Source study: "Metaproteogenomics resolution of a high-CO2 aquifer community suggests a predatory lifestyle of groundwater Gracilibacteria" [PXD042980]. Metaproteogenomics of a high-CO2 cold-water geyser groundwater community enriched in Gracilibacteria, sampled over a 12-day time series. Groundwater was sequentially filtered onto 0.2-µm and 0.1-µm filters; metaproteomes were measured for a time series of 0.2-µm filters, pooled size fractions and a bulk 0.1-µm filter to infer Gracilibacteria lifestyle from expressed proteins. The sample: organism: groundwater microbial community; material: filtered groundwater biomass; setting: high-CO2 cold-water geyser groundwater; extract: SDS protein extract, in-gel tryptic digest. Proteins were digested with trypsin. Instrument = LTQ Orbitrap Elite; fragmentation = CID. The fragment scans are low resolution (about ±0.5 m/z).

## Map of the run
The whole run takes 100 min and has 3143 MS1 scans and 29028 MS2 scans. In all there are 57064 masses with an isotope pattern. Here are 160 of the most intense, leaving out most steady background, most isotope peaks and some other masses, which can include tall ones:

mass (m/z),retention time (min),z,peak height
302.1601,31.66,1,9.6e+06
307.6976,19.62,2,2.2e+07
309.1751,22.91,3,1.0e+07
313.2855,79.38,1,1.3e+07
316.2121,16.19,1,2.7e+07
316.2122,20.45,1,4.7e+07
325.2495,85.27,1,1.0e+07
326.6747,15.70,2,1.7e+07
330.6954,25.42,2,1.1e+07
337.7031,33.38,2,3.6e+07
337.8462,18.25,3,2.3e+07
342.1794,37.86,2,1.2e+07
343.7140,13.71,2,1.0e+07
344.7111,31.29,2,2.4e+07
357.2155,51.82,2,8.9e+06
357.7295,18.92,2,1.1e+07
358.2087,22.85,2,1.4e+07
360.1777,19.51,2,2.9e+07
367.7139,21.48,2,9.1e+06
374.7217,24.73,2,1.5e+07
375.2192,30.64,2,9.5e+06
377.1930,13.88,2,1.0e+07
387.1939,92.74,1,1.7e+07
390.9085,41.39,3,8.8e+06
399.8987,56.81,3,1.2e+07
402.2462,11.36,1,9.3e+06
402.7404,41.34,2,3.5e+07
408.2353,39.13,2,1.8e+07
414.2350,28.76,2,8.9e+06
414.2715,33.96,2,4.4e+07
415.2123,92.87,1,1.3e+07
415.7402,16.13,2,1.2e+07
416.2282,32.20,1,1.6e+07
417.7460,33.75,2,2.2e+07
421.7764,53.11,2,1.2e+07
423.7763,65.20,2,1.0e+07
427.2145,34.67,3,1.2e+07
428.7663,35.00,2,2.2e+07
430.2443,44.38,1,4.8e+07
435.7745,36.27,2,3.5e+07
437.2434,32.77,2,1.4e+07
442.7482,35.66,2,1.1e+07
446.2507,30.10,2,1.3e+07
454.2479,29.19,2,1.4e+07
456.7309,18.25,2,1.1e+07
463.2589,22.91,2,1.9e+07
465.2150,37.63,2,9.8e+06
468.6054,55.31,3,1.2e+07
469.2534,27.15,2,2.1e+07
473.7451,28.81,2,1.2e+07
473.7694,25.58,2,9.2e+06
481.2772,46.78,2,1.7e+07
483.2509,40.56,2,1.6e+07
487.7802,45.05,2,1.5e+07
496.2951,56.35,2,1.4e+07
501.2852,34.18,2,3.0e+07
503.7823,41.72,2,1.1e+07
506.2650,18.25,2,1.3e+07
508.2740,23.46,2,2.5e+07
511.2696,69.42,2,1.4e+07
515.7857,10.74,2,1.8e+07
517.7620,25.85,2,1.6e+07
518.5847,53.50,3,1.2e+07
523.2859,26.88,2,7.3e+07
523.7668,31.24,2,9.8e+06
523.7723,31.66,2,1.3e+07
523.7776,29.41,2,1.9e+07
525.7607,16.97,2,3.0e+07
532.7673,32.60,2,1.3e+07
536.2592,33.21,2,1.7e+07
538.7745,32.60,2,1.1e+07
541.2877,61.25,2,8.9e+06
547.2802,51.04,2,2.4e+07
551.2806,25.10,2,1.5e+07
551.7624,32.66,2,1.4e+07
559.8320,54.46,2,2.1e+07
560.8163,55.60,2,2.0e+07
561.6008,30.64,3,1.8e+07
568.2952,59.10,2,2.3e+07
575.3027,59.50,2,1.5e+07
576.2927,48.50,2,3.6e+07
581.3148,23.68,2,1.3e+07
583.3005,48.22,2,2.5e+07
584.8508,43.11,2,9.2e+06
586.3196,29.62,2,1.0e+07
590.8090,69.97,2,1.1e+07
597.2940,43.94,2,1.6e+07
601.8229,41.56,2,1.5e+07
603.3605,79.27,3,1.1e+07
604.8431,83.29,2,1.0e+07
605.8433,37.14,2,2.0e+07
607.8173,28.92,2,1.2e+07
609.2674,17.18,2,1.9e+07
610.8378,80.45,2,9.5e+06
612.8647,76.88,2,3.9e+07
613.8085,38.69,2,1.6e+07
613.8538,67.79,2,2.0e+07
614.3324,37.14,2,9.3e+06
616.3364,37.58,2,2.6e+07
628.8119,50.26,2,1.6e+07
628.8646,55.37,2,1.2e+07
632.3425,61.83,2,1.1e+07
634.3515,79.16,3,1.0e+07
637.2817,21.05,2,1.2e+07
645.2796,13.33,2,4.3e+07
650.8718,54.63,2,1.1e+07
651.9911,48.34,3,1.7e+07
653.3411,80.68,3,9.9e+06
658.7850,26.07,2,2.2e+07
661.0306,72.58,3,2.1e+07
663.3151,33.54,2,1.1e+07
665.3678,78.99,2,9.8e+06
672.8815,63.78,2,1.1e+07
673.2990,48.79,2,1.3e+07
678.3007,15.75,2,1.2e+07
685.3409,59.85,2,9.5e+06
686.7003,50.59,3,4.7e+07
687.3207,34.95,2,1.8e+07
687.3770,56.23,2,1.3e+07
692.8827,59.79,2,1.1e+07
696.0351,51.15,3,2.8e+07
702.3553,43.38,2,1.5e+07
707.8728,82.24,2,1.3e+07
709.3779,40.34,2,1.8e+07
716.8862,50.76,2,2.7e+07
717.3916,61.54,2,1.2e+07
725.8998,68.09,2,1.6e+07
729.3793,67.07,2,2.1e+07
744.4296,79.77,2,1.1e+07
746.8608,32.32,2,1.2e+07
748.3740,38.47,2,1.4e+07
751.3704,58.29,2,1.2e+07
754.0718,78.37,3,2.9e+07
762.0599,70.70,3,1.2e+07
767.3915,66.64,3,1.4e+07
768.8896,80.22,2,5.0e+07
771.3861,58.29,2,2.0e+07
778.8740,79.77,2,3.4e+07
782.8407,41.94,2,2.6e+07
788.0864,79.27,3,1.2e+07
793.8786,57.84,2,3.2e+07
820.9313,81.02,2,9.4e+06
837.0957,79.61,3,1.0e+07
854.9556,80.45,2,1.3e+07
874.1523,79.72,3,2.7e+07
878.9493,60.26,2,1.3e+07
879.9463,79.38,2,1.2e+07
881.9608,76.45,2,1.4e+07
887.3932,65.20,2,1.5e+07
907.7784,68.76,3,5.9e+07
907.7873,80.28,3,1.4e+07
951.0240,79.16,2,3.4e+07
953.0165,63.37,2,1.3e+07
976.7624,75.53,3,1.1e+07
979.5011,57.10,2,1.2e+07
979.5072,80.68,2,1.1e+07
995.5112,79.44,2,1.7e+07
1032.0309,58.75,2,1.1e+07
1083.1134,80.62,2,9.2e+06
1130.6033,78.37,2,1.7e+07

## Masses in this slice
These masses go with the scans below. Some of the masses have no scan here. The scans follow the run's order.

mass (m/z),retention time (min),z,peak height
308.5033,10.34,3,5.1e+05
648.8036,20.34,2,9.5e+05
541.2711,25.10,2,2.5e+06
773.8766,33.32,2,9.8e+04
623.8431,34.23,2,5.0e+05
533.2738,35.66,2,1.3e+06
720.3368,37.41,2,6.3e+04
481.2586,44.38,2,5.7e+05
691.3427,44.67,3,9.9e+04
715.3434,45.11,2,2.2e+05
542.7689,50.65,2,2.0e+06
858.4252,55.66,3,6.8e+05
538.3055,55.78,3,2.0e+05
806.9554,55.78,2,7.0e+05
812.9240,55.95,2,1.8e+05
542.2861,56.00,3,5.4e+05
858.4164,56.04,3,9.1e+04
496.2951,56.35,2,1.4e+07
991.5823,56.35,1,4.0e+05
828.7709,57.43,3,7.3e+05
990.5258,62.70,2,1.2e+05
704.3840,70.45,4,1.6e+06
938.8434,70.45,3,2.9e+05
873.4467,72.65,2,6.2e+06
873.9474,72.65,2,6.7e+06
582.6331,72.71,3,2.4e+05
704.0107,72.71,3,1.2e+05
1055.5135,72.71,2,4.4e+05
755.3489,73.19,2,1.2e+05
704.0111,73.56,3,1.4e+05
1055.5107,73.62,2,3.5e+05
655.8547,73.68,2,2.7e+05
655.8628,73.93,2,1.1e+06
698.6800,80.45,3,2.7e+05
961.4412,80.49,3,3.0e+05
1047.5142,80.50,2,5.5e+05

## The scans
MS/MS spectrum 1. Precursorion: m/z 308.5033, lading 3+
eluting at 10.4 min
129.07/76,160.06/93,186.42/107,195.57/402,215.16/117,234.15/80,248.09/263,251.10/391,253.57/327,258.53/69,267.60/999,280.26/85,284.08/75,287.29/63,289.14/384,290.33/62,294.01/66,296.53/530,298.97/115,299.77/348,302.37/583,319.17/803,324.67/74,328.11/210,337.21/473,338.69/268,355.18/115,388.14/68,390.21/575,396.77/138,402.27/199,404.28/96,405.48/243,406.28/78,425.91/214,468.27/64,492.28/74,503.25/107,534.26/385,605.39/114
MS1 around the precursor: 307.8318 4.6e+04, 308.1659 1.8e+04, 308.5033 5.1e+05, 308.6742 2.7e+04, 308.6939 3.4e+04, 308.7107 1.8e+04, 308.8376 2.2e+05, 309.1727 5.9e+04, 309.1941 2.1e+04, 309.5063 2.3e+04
Candidate: IHPGEAATK, 0.99
Identified fragments: 248.09: y(2) +TK, 319.17: y(3) +A, 160.06: y(3)++, 390.21: y(4) +A, 195.57: y(4)++, 289.14: y(6)++ +GE, 337.21: y(7)++ +P, 251.10: b(2) +IH, 534.26: b(5) +PGE, 267.60: b(5)++, 605.39: b(6) +A, 338.69: b(7)++ +A, 129.07: y(1)-H2O, 328.11: y(7)-H2O++, 396.77: y(8)-H2O++, 258.53: b(5)-H2O++

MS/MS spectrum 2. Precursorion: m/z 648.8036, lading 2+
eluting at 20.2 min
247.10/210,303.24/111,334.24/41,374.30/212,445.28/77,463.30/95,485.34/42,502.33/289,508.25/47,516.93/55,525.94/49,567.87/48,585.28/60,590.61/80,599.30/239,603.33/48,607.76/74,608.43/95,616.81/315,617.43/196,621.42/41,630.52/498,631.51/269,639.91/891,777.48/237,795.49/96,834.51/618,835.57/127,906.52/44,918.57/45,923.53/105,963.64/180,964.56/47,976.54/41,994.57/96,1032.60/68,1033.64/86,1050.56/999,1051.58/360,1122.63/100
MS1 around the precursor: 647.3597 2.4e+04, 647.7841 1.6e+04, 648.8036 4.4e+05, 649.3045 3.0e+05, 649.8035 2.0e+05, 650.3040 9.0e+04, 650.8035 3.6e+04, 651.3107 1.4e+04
Candidate: VM[+15.9949]SEGFQQAQR, 0.99
Identified fragments: 303.24: y(2) +QR, 374.30: y(3) +A, 502.33: y(4) +Q, 630.52: y(5) +Q, 777.48: y(6) +F, 834.51: y(7) +G, 963.64: y(8) +E, 1050.56: y(9) +S, 525.94: y(9)++, 599.30: y(10)++ +M[+15.9949], 247.10: b(2) +VM[+15.9949], 334.24: b(3) +S, 463.30: b(4) +E, 795.49: b(7) +GFQ, 923.53: b(8) +Q, 994.57: b(9) +A, 1122.63: b(10) +Q, 485.34: y(4)-NH3, 1032.60: y(9)-H2O, 1033.64: y(9)-NH3, 516.93: y(9)-H2O++, 445.28: b(4)-H2O, 906.52: b(8)-NH3, 976.54: b(9)-H2O, 639.91: prec-H2O++, 631.51: y(5) iso1, 835.57: y(7) iso1, 964.56: y(8) iso1, 1051.58: y(9) iso1

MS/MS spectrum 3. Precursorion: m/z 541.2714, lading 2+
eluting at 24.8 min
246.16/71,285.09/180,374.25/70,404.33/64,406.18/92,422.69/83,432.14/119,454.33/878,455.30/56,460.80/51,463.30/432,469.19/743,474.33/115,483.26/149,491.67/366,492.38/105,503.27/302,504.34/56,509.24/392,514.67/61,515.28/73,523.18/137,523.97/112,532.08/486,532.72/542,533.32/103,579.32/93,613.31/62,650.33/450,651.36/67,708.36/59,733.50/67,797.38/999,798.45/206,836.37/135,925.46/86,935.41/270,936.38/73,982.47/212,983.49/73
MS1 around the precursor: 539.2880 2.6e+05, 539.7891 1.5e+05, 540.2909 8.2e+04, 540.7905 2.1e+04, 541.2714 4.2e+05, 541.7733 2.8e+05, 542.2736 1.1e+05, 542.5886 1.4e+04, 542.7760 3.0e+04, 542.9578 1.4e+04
Candidate: VGQFM[+15.9949]EQVK, 0.99
Identified fragments: 246.16: y(2) +VK, 374.25: y(3) +Q, 503.27: y(4) +E, 650.33: y(5) +M[+15.9949], 797.38: y(6) +F, 925.46: y(7) +Q, 463.30: y(7)++, 982.47: y(8) +G, 491.67: y(8)++, 285.09: b(3) +VGQ, 432.14: b(4) +F, 579.32: b(5) +M[+15.9949], 708.36: b(6) +E, 836.37: b(7) +Q, 935.41: b(8) +V, 404.33: a(4), 532.72: prec-H2O++, 504.34: y(4) iso1, 651.36: y(5) iso1, 798.45: y(6) iso1, 936.38: b(8) iso1, 983.49: y(8) iso1

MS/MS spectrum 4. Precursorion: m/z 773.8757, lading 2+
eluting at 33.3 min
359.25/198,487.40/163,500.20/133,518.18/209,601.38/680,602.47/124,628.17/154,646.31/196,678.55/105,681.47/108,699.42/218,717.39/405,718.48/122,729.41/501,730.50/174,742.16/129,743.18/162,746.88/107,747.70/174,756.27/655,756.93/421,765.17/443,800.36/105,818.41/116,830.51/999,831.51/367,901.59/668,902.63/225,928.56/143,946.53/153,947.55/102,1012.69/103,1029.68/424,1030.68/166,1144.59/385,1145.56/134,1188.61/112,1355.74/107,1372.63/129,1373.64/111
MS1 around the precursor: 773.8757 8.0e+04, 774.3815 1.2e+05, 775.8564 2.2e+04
Candidate: SSDLDQATQNQLAR, 0.99
Identified fragments: 359.25: y(3) +LAR, 487.40: y(4) +Q, 601.38: y(5) +N, 729.41: y(6) +Q, 830.51: y(7) +T, 901.59: y(8) +A, 1029.68: y(9) +Q, 1144.59: y(10) +D, 518.18: b(5), 646.31: b(6) +Q, 717.39: b(7) +A, 818.41: b(8) +T, 946.53: b(9) +Q, 1188.61: b(11) +NQ, 500.20: b(5)-H2O, 628.17: b(6)-H2O, 699.42: b(7)-H2O, 800.36: b(8)-H2O, 1355.74: y(12)-NH3 or b(13)-NH3, 1372.63: b(13) or y(12), 765.17: prec-H2O++, 602.47: y(5) iso1, 718.48: b(7) iso1, 730.50: y(6) iso1, 831.51: y(7) iso1, 902.63: y(8) iso1, 947.55: b(9) iso1, 1030.68: y(9) iso1, 1145.56: y(10) iso1

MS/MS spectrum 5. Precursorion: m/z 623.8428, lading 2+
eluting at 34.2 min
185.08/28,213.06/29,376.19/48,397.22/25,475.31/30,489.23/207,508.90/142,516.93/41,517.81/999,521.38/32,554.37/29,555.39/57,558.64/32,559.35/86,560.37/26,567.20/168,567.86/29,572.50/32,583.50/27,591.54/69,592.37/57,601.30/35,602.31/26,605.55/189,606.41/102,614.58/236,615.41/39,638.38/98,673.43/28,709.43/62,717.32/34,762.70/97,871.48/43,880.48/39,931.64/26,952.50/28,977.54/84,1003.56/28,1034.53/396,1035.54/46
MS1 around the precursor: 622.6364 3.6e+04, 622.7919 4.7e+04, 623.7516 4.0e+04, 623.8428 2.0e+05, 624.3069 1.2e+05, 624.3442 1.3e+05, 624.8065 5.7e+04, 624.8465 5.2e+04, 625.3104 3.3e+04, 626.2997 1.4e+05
Candidate: IVGPGNAYVASAK, 0.99
Identified fragments: 376.19: y(4), 475.31: y(5) +V, 638.38: y(6) +Y, 709.43: y(7) +A, 880.48: y(9) +GN, 977.54: y(10) +P, 489.23: y(10)++, 1034.53: y(11) +G, 517.81: y(11)++, 567.20: y(12)++ +V, 213.06: b(2) +IV, 871.48: b(9), 508.90: y(11)-H2O++, 521.38: b(6)-NH3, 614.58: prec-H2O++, 1035.54: y(11) iso1

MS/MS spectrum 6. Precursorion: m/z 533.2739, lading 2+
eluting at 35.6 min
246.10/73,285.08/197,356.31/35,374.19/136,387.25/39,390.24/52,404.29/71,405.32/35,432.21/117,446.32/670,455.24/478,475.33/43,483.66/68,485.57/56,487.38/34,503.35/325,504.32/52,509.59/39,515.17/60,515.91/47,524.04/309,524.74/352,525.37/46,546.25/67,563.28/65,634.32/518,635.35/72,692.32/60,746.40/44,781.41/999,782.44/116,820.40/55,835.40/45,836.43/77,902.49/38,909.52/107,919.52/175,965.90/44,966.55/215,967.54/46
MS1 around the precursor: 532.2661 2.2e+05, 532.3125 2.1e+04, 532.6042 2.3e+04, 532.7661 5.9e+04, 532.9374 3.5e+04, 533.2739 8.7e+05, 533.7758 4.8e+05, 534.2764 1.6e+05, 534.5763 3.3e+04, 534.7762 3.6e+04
Against scan 3, this peptide measures about 15.99 Da lighter. Recurring here: that scan's b(3), b(4), y(2), y(3) and y(4). Moved by the same mass: that scan's b(5) to 563.28, b(6) to 692.32, b(7) to 820.40, b(8) to 919.52, y(5) to 634.32.
Candidate: VGQFMEQVK, 0.99
Identified fragments: 246.10: y(2) +VK, 374.19: y(3) +Q, 503.35: y(4) +E, 634.32: y(5) +M, 781.41: y(6) +F, 909.52: y(7) +Q, 455.24: y(7)++, 966.55: y(8) +G, 285.08: b(3) +VGQ, 432.21: b(4) +F, 563.28: b(5) +M, 692.32: b(6) +E, 820.40: b(7) +Q, 919.52: b(8) +V, 356.31: y(3)-H2O, 446.32: y(7)-H2O++, 546.25: b(5)-NH3, 902.49: b(8)-NH3, 404.29: a(4), 524.74: prec-H2O++, 504.32: y(4) iso1, 635.35: y(5) iso1, 782.44: y(6) iso1, 967.54: y(8) iso1

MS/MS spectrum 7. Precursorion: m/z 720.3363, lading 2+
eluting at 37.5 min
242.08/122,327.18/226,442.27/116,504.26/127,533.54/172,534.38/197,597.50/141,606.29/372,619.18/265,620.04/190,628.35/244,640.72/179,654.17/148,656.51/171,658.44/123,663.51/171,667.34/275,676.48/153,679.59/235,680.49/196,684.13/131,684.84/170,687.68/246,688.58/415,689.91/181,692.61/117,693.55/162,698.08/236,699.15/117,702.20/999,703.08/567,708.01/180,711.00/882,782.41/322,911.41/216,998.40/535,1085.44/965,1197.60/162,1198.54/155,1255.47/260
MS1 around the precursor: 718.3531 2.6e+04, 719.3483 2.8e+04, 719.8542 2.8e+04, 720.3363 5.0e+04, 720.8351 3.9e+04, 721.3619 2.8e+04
Candidate: ALGLSTDDYQNDK, 0.99
Identified fragments: 504.26: y(4), 667.34: y(5) +Y, 782.41: y(6) +D, 998.40: y(8) +TD, 1085.44: y(9) +S, 1198.54: y(10) +L, 1255.47: y(11) +G, 628.35: y(11)++, 684.84: y(12)++ +L, 242.08: b(3) +ALG, 442.27: b(5) +LS, 658.44: b(7) +TD, 534.38: y(9)-H2O++, 327.18: a(4), 711.00: prec-H2O++

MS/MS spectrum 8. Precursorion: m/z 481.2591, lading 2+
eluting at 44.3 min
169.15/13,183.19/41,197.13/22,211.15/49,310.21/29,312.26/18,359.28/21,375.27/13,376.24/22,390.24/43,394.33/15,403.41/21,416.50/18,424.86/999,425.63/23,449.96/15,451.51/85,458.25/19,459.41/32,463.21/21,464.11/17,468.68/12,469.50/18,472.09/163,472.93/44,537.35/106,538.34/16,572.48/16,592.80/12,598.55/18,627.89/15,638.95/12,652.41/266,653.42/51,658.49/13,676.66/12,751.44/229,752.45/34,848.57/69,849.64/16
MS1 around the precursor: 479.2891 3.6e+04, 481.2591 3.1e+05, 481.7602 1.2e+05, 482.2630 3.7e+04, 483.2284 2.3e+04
Candidate: LPVDFTNR, 0.99
Identified fragments: 390.24: y(3) +TNR, 537.35: y(4) +F, 652.41: y(5) +D, 751.44: y(6) +V, 376.24: y(6)++, 848.57: y(7) +P, 424.86: y(7)++, 211.15: b(2) +LP, 310.21: b(3) +V, 183.19: a(2), 472.09: prec-H2O++, 538.34: y(4) iso1, 653.42: y(5) iso1, 752.45: y(6) iso1, 849.64: y(7) iso1

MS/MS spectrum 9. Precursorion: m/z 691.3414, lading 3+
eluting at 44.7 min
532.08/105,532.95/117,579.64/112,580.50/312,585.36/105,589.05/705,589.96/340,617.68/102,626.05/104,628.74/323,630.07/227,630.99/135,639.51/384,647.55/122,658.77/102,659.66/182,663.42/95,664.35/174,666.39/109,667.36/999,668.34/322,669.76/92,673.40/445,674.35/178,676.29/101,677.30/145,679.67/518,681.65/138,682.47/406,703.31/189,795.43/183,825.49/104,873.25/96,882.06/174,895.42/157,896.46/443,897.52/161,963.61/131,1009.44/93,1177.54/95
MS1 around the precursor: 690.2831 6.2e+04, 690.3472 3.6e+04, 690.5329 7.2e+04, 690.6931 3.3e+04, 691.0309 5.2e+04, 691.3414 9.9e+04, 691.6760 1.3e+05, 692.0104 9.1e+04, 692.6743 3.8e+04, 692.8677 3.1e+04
Candidate: LGHNEQDTPALTQPLM[+15.9949]YK, 0.99
Identified fragments: 667.36: y(5), 795.43: y(6) +Q, 896.46: y(7) +T, 1009.44: y(8) +L, 1177.54: y(10) +PA, 895.42: b(8), 589.05: b(11)++ +PAL, 639.51: b(12)++ +T, 703.31: b(13)++ +Q, 882.06: b(16)++ +PLM[+15.9949], 963.61: b(17)++ +Y, 668.34: y(5) iso1, 897.52: y(7) iso1

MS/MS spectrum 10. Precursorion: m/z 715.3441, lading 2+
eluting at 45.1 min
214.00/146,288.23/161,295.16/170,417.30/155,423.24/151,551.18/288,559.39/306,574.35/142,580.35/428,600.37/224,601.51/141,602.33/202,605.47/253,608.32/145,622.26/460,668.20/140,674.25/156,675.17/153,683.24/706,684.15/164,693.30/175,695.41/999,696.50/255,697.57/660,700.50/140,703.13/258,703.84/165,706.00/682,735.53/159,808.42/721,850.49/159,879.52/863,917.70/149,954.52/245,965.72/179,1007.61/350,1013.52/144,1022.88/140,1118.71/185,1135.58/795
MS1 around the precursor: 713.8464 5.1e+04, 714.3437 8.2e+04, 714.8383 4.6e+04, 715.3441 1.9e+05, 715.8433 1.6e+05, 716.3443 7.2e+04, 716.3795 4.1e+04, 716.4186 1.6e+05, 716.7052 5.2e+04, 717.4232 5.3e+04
Candidate: FM[+15.9949]QQAIDYEIR, 0.99
Identified fragments: 288.23: y(2) +IR, 417.30: y(3) +E, 580.35: y(4) +Y, 695.41: y(5) +D, 808.42: y(6) +I, 879.52: y(7) +A, 1007.61: y(8) +Q, 1135.58: y(9) +Q, 295.16: b(2) +FM[+15.9949], 423.24: b(3) +Q, 551.18: b(4) +Q, 622.26: b(5) +A, 735.53: b(6) +I, 850.49: b(7) +D, 1013.52: b(8) +Y, 706.00: prec-H2O++, 696.50: y(5) iso1

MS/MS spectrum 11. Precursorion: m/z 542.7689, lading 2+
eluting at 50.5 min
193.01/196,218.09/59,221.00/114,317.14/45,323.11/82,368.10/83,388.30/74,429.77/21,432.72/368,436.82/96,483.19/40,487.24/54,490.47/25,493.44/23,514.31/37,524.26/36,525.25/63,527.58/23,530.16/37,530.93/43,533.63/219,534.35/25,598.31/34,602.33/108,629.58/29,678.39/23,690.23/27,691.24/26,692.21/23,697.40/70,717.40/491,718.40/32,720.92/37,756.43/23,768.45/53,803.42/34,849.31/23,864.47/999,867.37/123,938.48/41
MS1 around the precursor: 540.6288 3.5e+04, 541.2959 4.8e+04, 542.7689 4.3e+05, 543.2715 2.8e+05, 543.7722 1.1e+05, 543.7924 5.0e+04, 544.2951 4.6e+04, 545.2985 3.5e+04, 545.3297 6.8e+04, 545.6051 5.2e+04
Candidate: GYFDDVAVAK, 0.99
Identified fragments: 218.09: y(2) +AK, 317.14: y(3) +V, 388.30: y(4) +A, 487.24: y(5) +V, 602.33: y(6) +D, 717.40: y(7) +D, 864.47: y(8) +F, 432.72: y(8)++, 514.31: y(9)++ +Y, 221.00: b(2) +GY, 368.10: b(3) +F, 483.19: b(4) +D, 598.31: b(5) +D, 697.40: b(6) +V, 768.45: b(7) +A, 867.37: b(8) +V, 938.48: b(9) +A, 849.31: b(8)-H2O, 193.01: a(2), 533.63: prec-H2O++, 718.40: y(7) iso1

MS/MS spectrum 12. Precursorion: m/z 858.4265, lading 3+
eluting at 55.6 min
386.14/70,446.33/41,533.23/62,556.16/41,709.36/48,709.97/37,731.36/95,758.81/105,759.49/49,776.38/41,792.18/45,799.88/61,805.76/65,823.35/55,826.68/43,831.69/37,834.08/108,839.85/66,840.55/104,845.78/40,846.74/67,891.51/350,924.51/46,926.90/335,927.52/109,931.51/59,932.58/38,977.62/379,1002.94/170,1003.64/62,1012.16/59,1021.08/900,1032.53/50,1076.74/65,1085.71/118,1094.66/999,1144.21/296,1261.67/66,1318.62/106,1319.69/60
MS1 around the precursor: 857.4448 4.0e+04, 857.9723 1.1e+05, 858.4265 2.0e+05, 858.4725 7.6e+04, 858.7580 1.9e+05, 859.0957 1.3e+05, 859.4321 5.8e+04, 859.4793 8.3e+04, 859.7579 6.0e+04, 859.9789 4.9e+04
Candidate: ASQVFSTADDNQSAVTIHVLQGER, 0.90
Identified fragments: 776.38: y(14)++, 834.08: y(15)++ +D, 891.51: y(16)++ +D, 926.90: y(17)++ +A, 977.62: y(18)++ +T, 1021.08: y(19)++ +S, 1094.66: y(20)++ +F, 1144.21: y(21)++ +V, 386.14: b(4), 533.23: b(5) +F, 1012.16: y(19)-H2O++, 1085.71: y(20)-H2O++

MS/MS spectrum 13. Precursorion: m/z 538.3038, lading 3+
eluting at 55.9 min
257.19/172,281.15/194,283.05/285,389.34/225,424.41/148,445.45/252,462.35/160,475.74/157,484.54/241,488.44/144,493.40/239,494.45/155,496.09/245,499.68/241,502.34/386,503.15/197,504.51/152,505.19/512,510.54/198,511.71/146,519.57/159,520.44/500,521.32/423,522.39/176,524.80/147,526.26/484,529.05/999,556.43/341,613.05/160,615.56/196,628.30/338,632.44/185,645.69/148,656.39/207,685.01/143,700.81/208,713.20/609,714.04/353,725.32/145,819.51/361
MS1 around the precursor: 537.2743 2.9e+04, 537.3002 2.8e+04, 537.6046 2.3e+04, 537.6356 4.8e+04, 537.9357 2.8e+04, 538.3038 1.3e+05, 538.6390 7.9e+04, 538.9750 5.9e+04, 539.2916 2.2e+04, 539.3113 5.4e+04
Candidate: IQESAVQQNLITLR, 0.90
Identified fragments: 389.34: y(3) +TLR, 502.34: y(4) +I, 615.56: y(5) +L, 493.40: y(8)++ +QQN, 529.05: b(5), 628.30: b(6) +V, 499.68: b(9)++ +QQN, 556.43: b(10)++ +L, 613.05: b(11)++ or y(11)-H2O++

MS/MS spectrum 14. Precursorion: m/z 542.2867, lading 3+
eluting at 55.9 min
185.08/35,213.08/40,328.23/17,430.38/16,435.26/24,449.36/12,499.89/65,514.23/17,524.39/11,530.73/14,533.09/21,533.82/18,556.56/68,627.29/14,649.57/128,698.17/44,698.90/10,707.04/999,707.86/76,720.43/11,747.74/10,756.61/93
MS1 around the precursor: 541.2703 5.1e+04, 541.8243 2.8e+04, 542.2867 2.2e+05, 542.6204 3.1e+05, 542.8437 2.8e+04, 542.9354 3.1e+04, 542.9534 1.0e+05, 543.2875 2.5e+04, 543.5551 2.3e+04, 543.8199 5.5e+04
Candidate: IVDWLTDHSQGVVR, 0.99
Identified fragments: 499.89: y(9)++, 556.56: y(10)++ +L, 649.57: y(11)++ +W, 707.04: y(12)++ +D, 756.61: y(13)++ +V, 213.08: b(2) +IV, 514.23: b(4) +DW, 185.08: a(2)

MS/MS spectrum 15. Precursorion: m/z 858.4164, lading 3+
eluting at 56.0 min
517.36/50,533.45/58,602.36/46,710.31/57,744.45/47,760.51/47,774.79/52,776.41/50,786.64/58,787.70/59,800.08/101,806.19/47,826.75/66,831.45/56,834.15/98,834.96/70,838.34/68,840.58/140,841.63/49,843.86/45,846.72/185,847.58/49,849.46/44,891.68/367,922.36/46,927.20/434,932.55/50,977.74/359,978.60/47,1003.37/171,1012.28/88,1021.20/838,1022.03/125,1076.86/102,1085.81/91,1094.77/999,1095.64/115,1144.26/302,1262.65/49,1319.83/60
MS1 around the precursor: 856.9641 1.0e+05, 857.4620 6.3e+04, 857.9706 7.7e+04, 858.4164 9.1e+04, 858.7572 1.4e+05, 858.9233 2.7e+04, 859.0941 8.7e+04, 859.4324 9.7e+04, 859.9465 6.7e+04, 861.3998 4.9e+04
Same precursor as scan 12 and at about the same time. The peaks in common include scan 12's y(14)++, y(15)++, y(16)++, y(17)++, y(18)++, y(19)++, y(20)++ and y(21)++.
Candidate: ASQVFSTADDNQSAVTIHVLQGER, 0.90
Identified fragments: 838.34: y(7), 776.41: y(14)++, 834.15: y(15)++ +D, 891.68: y(16)++ +D, 927.20: y(17)++ +A, 977.74: y(18)++ +T, 1021.20: y(19)++ +S, 1094.77: y(20)++ +F, 1144.26: y(21)++ +V, 710.31: y(13)-H2O++, 800.08: y(22)-H2O+++ or y(22)-NH3+++, 1012.28: y(19)-H2O++ or y(19)-NH3++, 1085.81: y(20)-H2O++ or y(20)-NH3++

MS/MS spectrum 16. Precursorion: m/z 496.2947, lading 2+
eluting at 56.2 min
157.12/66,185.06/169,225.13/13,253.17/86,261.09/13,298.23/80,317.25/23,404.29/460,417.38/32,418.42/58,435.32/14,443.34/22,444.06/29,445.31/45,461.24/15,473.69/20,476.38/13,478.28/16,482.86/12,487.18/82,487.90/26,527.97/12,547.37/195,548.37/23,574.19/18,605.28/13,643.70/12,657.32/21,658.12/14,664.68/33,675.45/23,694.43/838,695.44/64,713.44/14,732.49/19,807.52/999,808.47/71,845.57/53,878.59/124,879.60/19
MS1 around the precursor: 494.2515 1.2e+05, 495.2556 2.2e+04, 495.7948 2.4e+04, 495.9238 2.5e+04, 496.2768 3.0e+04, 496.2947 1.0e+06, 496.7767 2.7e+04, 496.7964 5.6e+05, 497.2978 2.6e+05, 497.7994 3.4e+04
Candidate: LAIFETGIK, 0.99
Identified fragments: 317.25: y(3) +GIK, 418.42: y(4) +T, 547.37: y(5) +E, 694.43: y(6) +F, 807.52: y(7) +I, 404.29: y(7)++, 878.59: y(8) +A, 185.06: b(2) +LA, 298.23: b(3) +I, 445.31: b(4) +F, 675.45: b(6) +ET, 845.57: b(8) +GI, 657.32: b(6)-H2O, 157.12: a(2), 417.38: a(4), 487.18: prec-H2O++, 548.37: y(5) iso1, 695.44: y(6) iso1, 808.47: y(7) iso1, 879.60: y(8) iso1

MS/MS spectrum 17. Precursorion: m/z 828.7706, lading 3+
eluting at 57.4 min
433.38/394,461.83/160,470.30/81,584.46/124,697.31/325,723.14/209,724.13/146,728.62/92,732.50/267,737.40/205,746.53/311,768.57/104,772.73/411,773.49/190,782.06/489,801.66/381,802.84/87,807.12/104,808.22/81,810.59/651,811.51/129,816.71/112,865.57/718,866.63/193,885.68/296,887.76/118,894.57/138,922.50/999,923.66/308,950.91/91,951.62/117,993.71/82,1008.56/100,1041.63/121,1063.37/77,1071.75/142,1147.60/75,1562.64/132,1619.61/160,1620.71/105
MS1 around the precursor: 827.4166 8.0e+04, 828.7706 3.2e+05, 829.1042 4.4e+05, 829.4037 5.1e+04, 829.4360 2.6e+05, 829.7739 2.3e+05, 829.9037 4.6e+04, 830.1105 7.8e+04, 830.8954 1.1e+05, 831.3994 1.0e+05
Candidate: AAVTGDTVGDPYKDTAGPAINPLIK, 0.99
Identified fragments: 470.30: y(4), 584.46: y(5) +N, 697.31: y(6) +I, 768.57: y(7) +A, 865.57: y(8) +P, 433.38: y(8)++, 922.50: y(9) +G, 461.83: y(9)++, 993.71: y(10) +A, 1071.75: y(21)++, 1147.60: b(12), 746.53: b(15)++ +KDT, 1562.64: b(16) +A, 782.06: b(16)++, 1619.61: b(17) +G, 810.59: b(17)++, 894.57: b(19)++ +PA, 950.91: b(20)++ +I, 1063.37: y(21)-NH3++, 737.40: b(15)-H2O++, 885.68: y(17)++ or b(19)-H2O++, 866.63: y(8) iso1, 923.66: y(9) iso1, 1620.71: b(17) iso1

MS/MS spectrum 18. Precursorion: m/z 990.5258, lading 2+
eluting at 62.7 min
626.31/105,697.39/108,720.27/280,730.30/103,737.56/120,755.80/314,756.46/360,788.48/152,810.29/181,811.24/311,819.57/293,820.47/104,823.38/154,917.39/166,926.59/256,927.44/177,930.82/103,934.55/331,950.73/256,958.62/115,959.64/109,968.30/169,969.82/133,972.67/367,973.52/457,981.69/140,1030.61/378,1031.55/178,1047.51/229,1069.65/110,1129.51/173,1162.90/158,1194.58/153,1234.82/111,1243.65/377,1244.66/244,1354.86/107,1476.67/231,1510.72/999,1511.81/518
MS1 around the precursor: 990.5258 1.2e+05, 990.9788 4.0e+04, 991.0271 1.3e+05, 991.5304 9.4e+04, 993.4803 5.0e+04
Candidate: VLEQPGLNVGYLAYNTTK, 0.99
Identified fragments: 626.31: y(5), 697.39: y(6) +A, 810.29: y(7) +L, 973.52: y(8) +Y, 1030.61: y(9) +G, 1129.51: y(10) +V, 1243.65: y(11) +N, 1510.72: y(14) +PGL, 755.80: y(14)++, 737.56: b(7), 950.73: b(9) +NV, 1354.86: b(13), 720.27: b(7)-NH3, 823.38: a(8), 981.69: prec-H2O++, 1031.55: y(9) iso1, 1244.66: y(11) iso1, 1511.81: y(14) iso1

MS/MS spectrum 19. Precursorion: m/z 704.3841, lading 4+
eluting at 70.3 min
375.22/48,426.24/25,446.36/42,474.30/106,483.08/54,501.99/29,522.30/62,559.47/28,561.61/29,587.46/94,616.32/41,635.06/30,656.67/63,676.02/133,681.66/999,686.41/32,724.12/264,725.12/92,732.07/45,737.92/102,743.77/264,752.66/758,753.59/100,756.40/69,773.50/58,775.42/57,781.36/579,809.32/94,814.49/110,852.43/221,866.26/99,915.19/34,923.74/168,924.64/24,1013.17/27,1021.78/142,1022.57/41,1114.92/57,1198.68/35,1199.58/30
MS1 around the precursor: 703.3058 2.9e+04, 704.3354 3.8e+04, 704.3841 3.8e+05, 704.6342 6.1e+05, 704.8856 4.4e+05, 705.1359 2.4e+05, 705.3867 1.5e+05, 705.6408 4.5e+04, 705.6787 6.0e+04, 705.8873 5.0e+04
Candidate: IFNVLGEPVDNLGPVETEQKLPIHR, 0.99
Identified fragments: 522.30: y(4), 724.12: y(12)++, 752.66: y(13)++ +G, 809.32: y(14)++ +L, 866.26: y(15)++ +N, 923.74: y(16)++ +D, 1021.78: y(18)++ +PV, 681.66: y(18)+++, 781.36: y(21)+++ +LGE, 814.49: y(22)+++ +V, 375.22: b(3) +IFN, 474.30: b(4) +V, 587.46: b(5) +L, 773.50: b(7) +GE, 1198.68: b(11), 756.40: b(7)-NH3, 743.77: y(20)+++ or y(13)-H2O++, 852.43: y(23)+++ or b(8)-H2O, 1199.58: b(11) iso1

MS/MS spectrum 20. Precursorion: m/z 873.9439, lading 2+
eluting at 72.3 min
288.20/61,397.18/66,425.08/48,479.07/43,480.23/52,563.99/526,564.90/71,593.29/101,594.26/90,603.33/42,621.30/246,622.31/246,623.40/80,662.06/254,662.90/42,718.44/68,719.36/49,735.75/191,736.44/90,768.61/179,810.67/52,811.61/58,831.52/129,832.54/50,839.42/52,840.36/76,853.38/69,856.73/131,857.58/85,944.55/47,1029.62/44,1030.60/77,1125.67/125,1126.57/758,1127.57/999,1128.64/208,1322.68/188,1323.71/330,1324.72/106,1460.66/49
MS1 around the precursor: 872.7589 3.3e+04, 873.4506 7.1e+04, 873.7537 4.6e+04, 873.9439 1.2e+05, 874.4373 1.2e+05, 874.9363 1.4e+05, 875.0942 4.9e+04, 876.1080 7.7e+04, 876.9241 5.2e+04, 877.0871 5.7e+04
Candidate: GGYFPVPPVDSLN[+0.9840]DIR, 0.50
Identified fragments: 288.20: y(2) +IR, 1126.57: y(10), 563.99: y(10)++, 1322.68: y(12) +PV, 662.06: y(12)++, 735.75: y(13)++ +F, 425.08: b(4), 621.30: b(6) +PV, 603.33: b(6)-H2O, 397.18: a(4), 593.29: a(6)

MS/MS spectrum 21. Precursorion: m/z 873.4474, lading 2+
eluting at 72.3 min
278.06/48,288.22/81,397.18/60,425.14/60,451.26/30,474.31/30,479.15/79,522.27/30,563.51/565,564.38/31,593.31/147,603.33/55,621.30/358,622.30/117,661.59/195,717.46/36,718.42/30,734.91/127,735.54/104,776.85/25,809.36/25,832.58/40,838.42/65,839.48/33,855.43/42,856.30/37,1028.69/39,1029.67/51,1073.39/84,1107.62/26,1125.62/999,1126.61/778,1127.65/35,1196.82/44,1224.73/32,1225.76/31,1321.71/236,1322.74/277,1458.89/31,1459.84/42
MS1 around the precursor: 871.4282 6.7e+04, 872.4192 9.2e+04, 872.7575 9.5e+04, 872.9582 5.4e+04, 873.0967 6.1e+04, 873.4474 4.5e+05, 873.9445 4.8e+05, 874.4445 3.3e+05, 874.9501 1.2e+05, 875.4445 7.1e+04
Candidate: GGYFPVPPVDSLNDIR, 0.99
Identified fragments: 288.22: y(2) +IR, 717.46: y(6), 832.58: y(7) +D, 1028.69: y(9) +PV, 1125.62: y(10) +P, 563.51: y(10)++, 1224.73: y(11) +V, 1321.71: y(12) +P, 661.59: y(12)++, 734.91: y(13)++ +F, 278.06: b(3) +GGY, 425.14: b(4) +F, 522.27: b(5) +P, 621.30: b(6) +V, 1029.67: b(10), 1458.89: b(14), 1107.62: y(10)-H2O, 603.33: b(6)-H2O, 397.18: a(4), 593.31: a(6), 622.30: b(6) iso1, 1126.61: y(10) iso1, 1225.76: y(11) iso1

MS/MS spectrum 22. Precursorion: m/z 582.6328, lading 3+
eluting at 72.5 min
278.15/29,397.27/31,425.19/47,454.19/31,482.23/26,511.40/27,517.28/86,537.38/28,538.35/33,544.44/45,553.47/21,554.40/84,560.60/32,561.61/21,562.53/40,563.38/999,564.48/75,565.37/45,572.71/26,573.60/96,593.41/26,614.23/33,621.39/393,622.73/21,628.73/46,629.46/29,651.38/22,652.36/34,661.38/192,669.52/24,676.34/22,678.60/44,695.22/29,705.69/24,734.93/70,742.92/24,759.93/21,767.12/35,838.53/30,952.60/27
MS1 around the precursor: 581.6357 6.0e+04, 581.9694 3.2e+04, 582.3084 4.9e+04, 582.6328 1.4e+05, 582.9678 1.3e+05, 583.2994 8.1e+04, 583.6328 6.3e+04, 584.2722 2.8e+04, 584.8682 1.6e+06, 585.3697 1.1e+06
The same neutral mass as scan 21, at another charge and at about the same time. Recurring here: that scan's b(3), b(4), b(6), y(10)++, y(12)++ and y(13)++.
Candidate: GGYFPVPPVDSLNDIR, 0.90
Identified fragments: 517.28: y(4), 563.38: y(10)++, 661.38: y(12)++ +PV, 734.93: y(13)++ +F, 278.15: b(3) +GGY, 425.19: b(4) +F, 621.39: b(6) +PV, 554.40: y(10)-H2O++

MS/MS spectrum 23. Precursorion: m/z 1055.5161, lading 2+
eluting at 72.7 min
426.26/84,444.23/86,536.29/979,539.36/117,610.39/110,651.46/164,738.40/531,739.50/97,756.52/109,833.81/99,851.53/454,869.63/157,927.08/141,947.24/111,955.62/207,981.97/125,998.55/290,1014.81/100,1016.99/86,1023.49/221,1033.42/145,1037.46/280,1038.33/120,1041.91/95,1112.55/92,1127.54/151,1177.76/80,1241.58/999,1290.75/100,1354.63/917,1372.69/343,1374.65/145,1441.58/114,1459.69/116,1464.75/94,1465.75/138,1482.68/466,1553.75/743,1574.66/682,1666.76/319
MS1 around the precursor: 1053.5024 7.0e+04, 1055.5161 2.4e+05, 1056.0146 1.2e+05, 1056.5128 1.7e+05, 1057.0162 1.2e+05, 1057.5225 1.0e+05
Candidate: TVGWIAQLNEM[+15.9949]ISDPEYK, 0.99
Identified fragments: 536.29: y(4), 651.46: y(5) +D, 738.40: y(6) +S, 998.55: y(8) +M[+15.9949]I, 1127.54: y(9) +E, 1241.58: y(10) +N, 1354.63: y(11) +L, 1482.68: y(12) +Q, 1553.75: y(13) +A, 1666.76: y(14) +I, 833.81: y(14)++, 927.08: y(15)++ +W, 444.23: b(4), 756.52: b(7) +IAQ, 869.63: b(8) +L, 1112.55: b(10) +NE, 1372.69: b(12) +M[+15.9949]I, 1459.69: b(13) +S, 1574.66: b(14) +D, 1464.75: y(12)-H2O, 1465.75: y(12)-NH3, 426.26: b(4)-H2O, 539.36: b(5)-H2O, 610.39: b(6)-H2O, 851.53: y(7) or b(8)-H2O, 955.62: y(16)++ or a(9)

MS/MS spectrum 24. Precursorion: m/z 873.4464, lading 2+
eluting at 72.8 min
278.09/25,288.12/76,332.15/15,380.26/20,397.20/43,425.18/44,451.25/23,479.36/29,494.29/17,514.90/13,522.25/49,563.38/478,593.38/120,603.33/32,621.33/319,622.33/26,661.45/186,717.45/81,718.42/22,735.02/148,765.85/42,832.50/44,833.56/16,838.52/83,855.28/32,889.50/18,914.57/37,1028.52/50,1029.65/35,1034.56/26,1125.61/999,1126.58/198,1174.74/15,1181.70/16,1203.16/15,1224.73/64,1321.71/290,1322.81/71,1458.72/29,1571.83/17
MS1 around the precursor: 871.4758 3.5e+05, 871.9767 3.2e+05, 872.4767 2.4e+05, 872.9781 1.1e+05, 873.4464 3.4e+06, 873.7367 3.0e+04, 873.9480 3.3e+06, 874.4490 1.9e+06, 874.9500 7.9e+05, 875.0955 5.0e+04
Same neutral mass as scan 22, in a different charge state and at about the same time. Shared peaks include that scan's b(3), b(4), b(6), y(10)++, y(12)++ and y(13)++.
Candidate: GGYFPVPPVDSLNDIR, 0.99
Identified fragments: 288.12: y(2) +IR, 717.45: y(6), 832.50: y(7) +D, 1028.52: y(9) +PV, 1125.61: y(10) +P, 563.38: y(10)++, 1224.73: y(11) +V, 1321.71: y(12) +P, 661.45: y(12)++, 735.02: y(13)++ +F, 278.09: b(3) +GGY, 425.18: b(4) +F, 522.25: b(5) +P, 621.33: b(6) +V, 718.42: b(7) +P, 1458.72: b(14), 1571.83: b(15) +I, 603.33: b(6)-H2O, 397.20: a(4), 494.29: a(5), 593.38: a(6), 622.33: b(6) iso1, 833.56: y(7) iso1, 1126.58: y(10) iso1, 1322.81: y(12) iso1

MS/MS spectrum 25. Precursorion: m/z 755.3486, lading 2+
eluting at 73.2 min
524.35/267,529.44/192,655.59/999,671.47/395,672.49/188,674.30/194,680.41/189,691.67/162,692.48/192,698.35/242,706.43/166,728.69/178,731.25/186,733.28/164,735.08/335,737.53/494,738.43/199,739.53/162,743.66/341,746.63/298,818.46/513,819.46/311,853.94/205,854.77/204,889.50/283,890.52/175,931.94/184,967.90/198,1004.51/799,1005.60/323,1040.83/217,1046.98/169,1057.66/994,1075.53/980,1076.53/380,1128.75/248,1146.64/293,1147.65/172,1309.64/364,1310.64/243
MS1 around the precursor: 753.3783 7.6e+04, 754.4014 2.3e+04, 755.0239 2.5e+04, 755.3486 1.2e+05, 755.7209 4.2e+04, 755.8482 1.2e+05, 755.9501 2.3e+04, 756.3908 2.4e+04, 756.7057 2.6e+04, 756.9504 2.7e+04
Candidate: VTYAADAFFDFDK, 0.99
Identified fragments: 524.35: y(4), 671.47: y(5) +F, 818.46: y(6) +F, 889.50: y(7) +A, 1004.51: y(8) +D, 1075.53: y(9) +A, 1146.64: y(10) +A, 1309.64: y(11) +Y, 655.59: y(11)++, 692.48: b(7), 529.44: y(9)-H2O++, 674.30: b(7)-H2O, 746.63: prec-H2O++, 672.49: y(5) iso1, 819.46: y(6) iso1, 890.52: y(7) iso1, 1005.60: y(8) iso1, 1076.53: y(9) iso1, 1147.65: y(10) iso1, 1310.64: y(11) iso1

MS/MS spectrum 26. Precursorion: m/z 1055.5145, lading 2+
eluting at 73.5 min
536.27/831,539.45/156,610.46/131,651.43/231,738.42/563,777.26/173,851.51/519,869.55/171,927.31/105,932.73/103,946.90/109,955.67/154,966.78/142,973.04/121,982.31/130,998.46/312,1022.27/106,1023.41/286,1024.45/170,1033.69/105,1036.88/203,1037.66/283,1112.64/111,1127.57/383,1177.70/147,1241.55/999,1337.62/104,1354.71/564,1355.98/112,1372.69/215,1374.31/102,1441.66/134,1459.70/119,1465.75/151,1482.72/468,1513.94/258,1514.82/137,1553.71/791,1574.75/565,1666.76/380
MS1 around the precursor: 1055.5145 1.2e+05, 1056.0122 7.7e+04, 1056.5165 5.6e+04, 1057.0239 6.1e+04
The same precursor as scan 23. Recurring here: that scan's y(8), y(9), y(10), y(11), y(12), y(13), y(14) and y(15)++.
Candidate: TVGWIAQLNEM[+15.9949]ISDPEYK, 0.99
Identified fragments: 536.27: y(4), 651.43: y(5) +D, 998.46: y(8) +M[+15.9949]IS, 1127.57: y(9) +E, 1241.55: y(10) +N, 1354.71: y(11) +L, 1482.72: y(12) +Q, 1553.71: y(13) +A, 1666.76: y(14) +I, 927.31: y(15)++ +W, 955.67: y(16)++ +G, 869.55: b(8), 1112.64: b(10) +NE, 1372.69: b(12) +M[+15.9949]I, 1459.70: b(13) +S, 1574.75: b(14) +D, 1337.62: y(11)-NH3, 1465.75: y(12)-NH3, 539.45: b(5)-H2O, 610.46: b(6)-H2O, 1441.66: b(13)-H2O, 738.42: y(6) or b(7)-H2O, 851.51: y(7) or b(8)-H2O

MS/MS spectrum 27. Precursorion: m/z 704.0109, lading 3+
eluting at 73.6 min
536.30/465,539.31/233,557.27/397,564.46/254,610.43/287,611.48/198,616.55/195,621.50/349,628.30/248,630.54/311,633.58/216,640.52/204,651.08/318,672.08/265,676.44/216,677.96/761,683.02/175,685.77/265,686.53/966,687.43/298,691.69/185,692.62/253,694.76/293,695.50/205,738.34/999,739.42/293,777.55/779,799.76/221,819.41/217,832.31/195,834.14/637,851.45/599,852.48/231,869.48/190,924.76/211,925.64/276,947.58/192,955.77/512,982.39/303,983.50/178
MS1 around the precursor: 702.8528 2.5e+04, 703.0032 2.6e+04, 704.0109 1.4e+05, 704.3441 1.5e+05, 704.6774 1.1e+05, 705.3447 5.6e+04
Same neutral mass as scan 26, at another charge and at about the same time. Recurring here: scan 26's b(8), y(4) and y(16)++.
Candidate: TVGWIAQLNEM[+15.9949]ISDPEYK, 0.99
Identified fragments: 536.30: y(4), 738.34: y(6) +SD, 851.45: y(7) +I, 564.46: y(9)++ +EM[+15.9949], 621.50: y(10)++ +N, 677.96: y(11)++ +L, 777.55: y(13)++ +AQ, 834.14: y(14)++ +I, 955.77: y(16)++ +GW, 557.27: b(5), 628.30: b(6) +A, 869.48: b(8) +QL, 630.54: b(11)++ +NEM[+15.9949], 982.39: b(17)++, 539.31: b(5)-H2O, 739.42: y(6) iso1

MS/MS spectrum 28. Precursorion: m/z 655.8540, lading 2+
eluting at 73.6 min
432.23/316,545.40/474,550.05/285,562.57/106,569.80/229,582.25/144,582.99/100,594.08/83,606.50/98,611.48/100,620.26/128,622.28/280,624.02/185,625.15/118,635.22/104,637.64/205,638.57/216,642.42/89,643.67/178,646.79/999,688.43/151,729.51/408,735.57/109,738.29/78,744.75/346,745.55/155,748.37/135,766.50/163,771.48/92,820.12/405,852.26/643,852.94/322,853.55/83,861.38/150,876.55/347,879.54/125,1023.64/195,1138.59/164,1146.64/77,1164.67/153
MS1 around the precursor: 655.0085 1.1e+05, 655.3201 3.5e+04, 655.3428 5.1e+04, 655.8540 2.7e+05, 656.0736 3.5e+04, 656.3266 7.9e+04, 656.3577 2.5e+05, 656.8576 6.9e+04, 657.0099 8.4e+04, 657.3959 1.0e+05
Candidate: ATDFM[+15.9949]AILTAIK, 0.99
Identified fragments: 432.23: y(4), 545.40: y(5) +L, 729.51: y(7) +AI, 876.55: y(8) +M[+15.9949], 1023.64: y(9) +F, 1138.59: y(10) +D, 569.80: y(10)++, 620.26: y(11)++ +T, 582.25: b(5), 766.50: b(7) +AI, 879.54: b(8) +L, 1164.67: b(11) +TAI, 635.22: b(6)-H2O, 748.37: b(7)-H2O, 861.38: b(8)-H2O, 1146.64: b(11)-H2O, 738.29: a(7), 646.79: prec-H2O++

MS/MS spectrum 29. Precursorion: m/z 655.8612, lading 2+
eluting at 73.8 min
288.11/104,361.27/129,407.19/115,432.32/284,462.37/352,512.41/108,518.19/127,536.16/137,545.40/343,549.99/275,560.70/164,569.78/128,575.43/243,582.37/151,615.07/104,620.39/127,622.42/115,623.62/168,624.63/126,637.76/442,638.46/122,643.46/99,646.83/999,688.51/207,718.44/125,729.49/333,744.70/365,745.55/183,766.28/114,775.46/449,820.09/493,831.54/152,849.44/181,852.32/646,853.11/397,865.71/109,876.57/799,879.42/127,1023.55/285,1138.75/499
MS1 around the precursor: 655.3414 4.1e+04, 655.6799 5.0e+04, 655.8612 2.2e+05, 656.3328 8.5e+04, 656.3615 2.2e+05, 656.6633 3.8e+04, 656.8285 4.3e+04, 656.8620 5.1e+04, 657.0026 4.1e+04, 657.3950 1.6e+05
Same precursor as scan 28 and at about the same time. Shared peaks include that scan's y(4), y(5), y(7), y(8), y(9), y(10), y(10)++ and y(11)++.
Candidate: ATDFM[+15.9949]AILTAIK, 0.90
Identified fragments: 432.32: y(4), 545.40: y(5) +L, 729.49: y(7) +AI, 876.57: y(8) +M[+15.9949], 1023.55: y(9) +F, 512.41: y(9)++, 1138.75: y(10) +D, 569.78: y(10)++, 620.39: y(11)++ +T, 288.11: b(3) +ATD, 582.37: b(5) +FM[+15.9949], 766.28: b(7) +AI, 879.42: b(8) +L, 407.19: a(4), 646.83: prec-H2O++

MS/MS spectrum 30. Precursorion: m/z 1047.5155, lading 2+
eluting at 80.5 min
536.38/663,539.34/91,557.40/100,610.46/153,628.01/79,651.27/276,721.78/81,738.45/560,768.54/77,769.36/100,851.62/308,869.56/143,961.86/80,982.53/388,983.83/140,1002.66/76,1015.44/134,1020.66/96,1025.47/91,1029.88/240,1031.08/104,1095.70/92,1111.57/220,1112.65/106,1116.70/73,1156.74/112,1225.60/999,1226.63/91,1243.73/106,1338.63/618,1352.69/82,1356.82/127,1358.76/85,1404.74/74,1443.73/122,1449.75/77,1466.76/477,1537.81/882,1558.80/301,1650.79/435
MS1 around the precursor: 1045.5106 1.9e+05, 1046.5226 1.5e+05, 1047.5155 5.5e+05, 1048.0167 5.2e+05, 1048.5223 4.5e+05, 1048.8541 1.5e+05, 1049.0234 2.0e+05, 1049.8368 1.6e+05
Relative to scan 27, the neutral mass is about 15.99 Da lighter. The peaks in common include scan 27's b(5), b(8) and y(4). Shifted by that mass, divided by the ion's charge: that scan's y(13)++ to 769.36.
Candidate: TVGWIAQLNEMISDPEYK, 0.99
Identified fragments: 536.38: y(4), 651.27: y(5) +D, 982.53: y(8) +MIS, 1111.57: y(9) +E, 1225.60: y(10) +N, 1338.63: y(11) +L, 1466.76: y(12) +Q, 1537.81: y(13) +A, 769.36: y(13)++, 1650.79: y(14) +I, 557.40: b(5), 869.56: b(8) +AQL, 1112.65: b(10) +NE, 1243.73: b(11) +M, 1356.82: b(12) +I, 1443.73: b(13) +S, 1558.80: b(14) +D, 1449.75: y(12)-NH3, 539.34: b(5)-H2O, 610.46: b(6)-H2O, 1095.70: b(10)-NH3, 738.45: y(6) or b(7)-H2O, 851.62: y(7) or b(8)-H2O

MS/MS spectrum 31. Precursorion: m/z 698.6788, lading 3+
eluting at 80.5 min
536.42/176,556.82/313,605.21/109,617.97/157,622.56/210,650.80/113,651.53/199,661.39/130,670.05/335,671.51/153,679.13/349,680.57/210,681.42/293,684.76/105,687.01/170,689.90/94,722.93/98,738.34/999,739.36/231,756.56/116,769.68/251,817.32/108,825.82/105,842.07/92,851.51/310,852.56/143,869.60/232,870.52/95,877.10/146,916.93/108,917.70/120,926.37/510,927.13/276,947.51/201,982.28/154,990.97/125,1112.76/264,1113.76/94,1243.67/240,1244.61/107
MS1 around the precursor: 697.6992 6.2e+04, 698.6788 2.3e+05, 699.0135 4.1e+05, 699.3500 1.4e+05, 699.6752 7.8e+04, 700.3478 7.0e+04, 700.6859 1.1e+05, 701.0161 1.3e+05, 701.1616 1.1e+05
The same neutral mass as scan 30, at another charge and at about the same time. Recurring here: scan 30's b(8), b(10), b(11), y(4), y(5) and y(13)++.
Candidate: TVGWIAQLNEMISDPEYK, 0.99
Identified fragments: 536.42: y(4), 651.53: y(5) +D, 738.34: y(6) +S, 851.51: y(7) +I, 670.05: y(11)++, 769.68: y(13)++ +AQ, 947.51: y(16)++ +GWI, 756.56: b(7), 869.60: b(8) +L, 1112.76: b(10) +NE, 1243.67: b(11) +M, 622.56: b(11)++, 679.13: b(12)++ +I, 739.36: y(6) iso1, 870.52: b(8) iso1, 1113.76: b(10) iso1, 1244.61: b(11) iso1

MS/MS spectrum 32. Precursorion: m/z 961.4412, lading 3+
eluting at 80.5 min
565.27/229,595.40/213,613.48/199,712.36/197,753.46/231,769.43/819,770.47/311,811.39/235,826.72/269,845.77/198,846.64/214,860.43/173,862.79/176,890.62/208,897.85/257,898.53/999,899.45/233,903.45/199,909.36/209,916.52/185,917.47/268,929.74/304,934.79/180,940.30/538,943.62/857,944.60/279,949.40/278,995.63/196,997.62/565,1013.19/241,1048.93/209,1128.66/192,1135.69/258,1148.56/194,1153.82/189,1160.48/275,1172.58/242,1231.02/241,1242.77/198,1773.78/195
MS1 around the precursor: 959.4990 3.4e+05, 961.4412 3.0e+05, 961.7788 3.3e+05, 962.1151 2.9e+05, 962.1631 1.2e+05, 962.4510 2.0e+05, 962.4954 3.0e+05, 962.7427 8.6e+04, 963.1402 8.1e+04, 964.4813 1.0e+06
Candidate: EGVITVEEGSGLEN[+0.9840]ELEVVEGM[+15.9949]QFDR, 0.55
Identified fragments: 565.27: y(4), 712.36: y(5) +M[+15.9949], 769.43: y(6) +G, 898.53: y(7) +E, 997.62: y(8) +V, 613.48: y(10)++ +EV, 1242.77: y(22)++, 943.62: b(18)++, 1153.82: b(12)-H2O, 934.79: b(18)-H2O++, 770.47: y(6) iso1, 899.45: y(7) iso1

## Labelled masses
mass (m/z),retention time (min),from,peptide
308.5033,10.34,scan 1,IHPGEAATK
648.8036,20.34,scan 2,VM[+15.9949]SEGFQQAQR
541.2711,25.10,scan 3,VGQFM[+15.9949]EQVK
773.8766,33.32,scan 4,SSDLDQATQNQLAR
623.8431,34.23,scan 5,IVGPGNAYVASAK
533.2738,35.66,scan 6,VGQFMEQVK
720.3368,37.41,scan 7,ALGLSTDDYQNDK
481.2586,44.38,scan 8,LPVDFTNR
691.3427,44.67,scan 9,LGHNEQDTPALTQPLM[+15.9949]YK
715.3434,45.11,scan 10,FM[+15.9949]QQAIDYEIR
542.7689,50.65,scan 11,GYFDDVAVAK
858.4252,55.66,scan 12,ASQVFSTADDNQSAVTIHVLQGER
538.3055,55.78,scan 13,IQESAVQQNLITLR
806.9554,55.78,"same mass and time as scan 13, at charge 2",IQESAVQQNLITLR
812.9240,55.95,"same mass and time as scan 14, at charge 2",IVDWLTDHSQGVVR
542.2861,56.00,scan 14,IVDWLTDHSQGVVR
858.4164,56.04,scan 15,ASQVFSTADDNQSAVTIHVLQGER
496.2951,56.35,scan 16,LAIFETGIK
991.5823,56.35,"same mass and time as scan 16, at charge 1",LAIFETGIK
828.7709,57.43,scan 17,AAVTGDTVGDPYKDTAGPAINPLIK
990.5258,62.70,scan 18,VLEQPGLNVGYLAYNTTK
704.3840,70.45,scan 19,IFNVLGEPVDNLGPVETEQKLPIHR
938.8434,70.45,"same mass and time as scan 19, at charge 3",IFNVLGEPVDNLGPVETEQKLPIHR
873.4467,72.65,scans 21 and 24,GGYFPVPPVDSLNDIR
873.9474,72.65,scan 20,GGYFPVPPVDSLN[+0.9840]DIR (uncertain)
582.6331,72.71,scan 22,GGYFPVPPVDSLNDIR
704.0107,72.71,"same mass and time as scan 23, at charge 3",TVGWIAQLNEM[+15.9949]ISDPEYK
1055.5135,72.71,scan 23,TVGWIAQLNEM[+15.9949]ISDPEYK
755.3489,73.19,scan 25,VTYAADAFFDFDK
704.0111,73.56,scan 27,TVGWIAQLNEM[+15.9949]ISDPEYK
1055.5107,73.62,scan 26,TVGWIAQLNEM[+15.9949]ISDPEYK
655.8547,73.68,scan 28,ATDFM[+15.9949]AILTAIK
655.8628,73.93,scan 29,ATDFM[+15.9949]AILTAIK
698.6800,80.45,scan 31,TVGWIAQLNEMISDPEYK
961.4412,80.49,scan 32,EGVITVEEGSGLEN[+0.9840]ELEVVEGM[+15.9949]QFDR (uncertain)
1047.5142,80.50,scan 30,TVGWIAQLNEMISDPEYK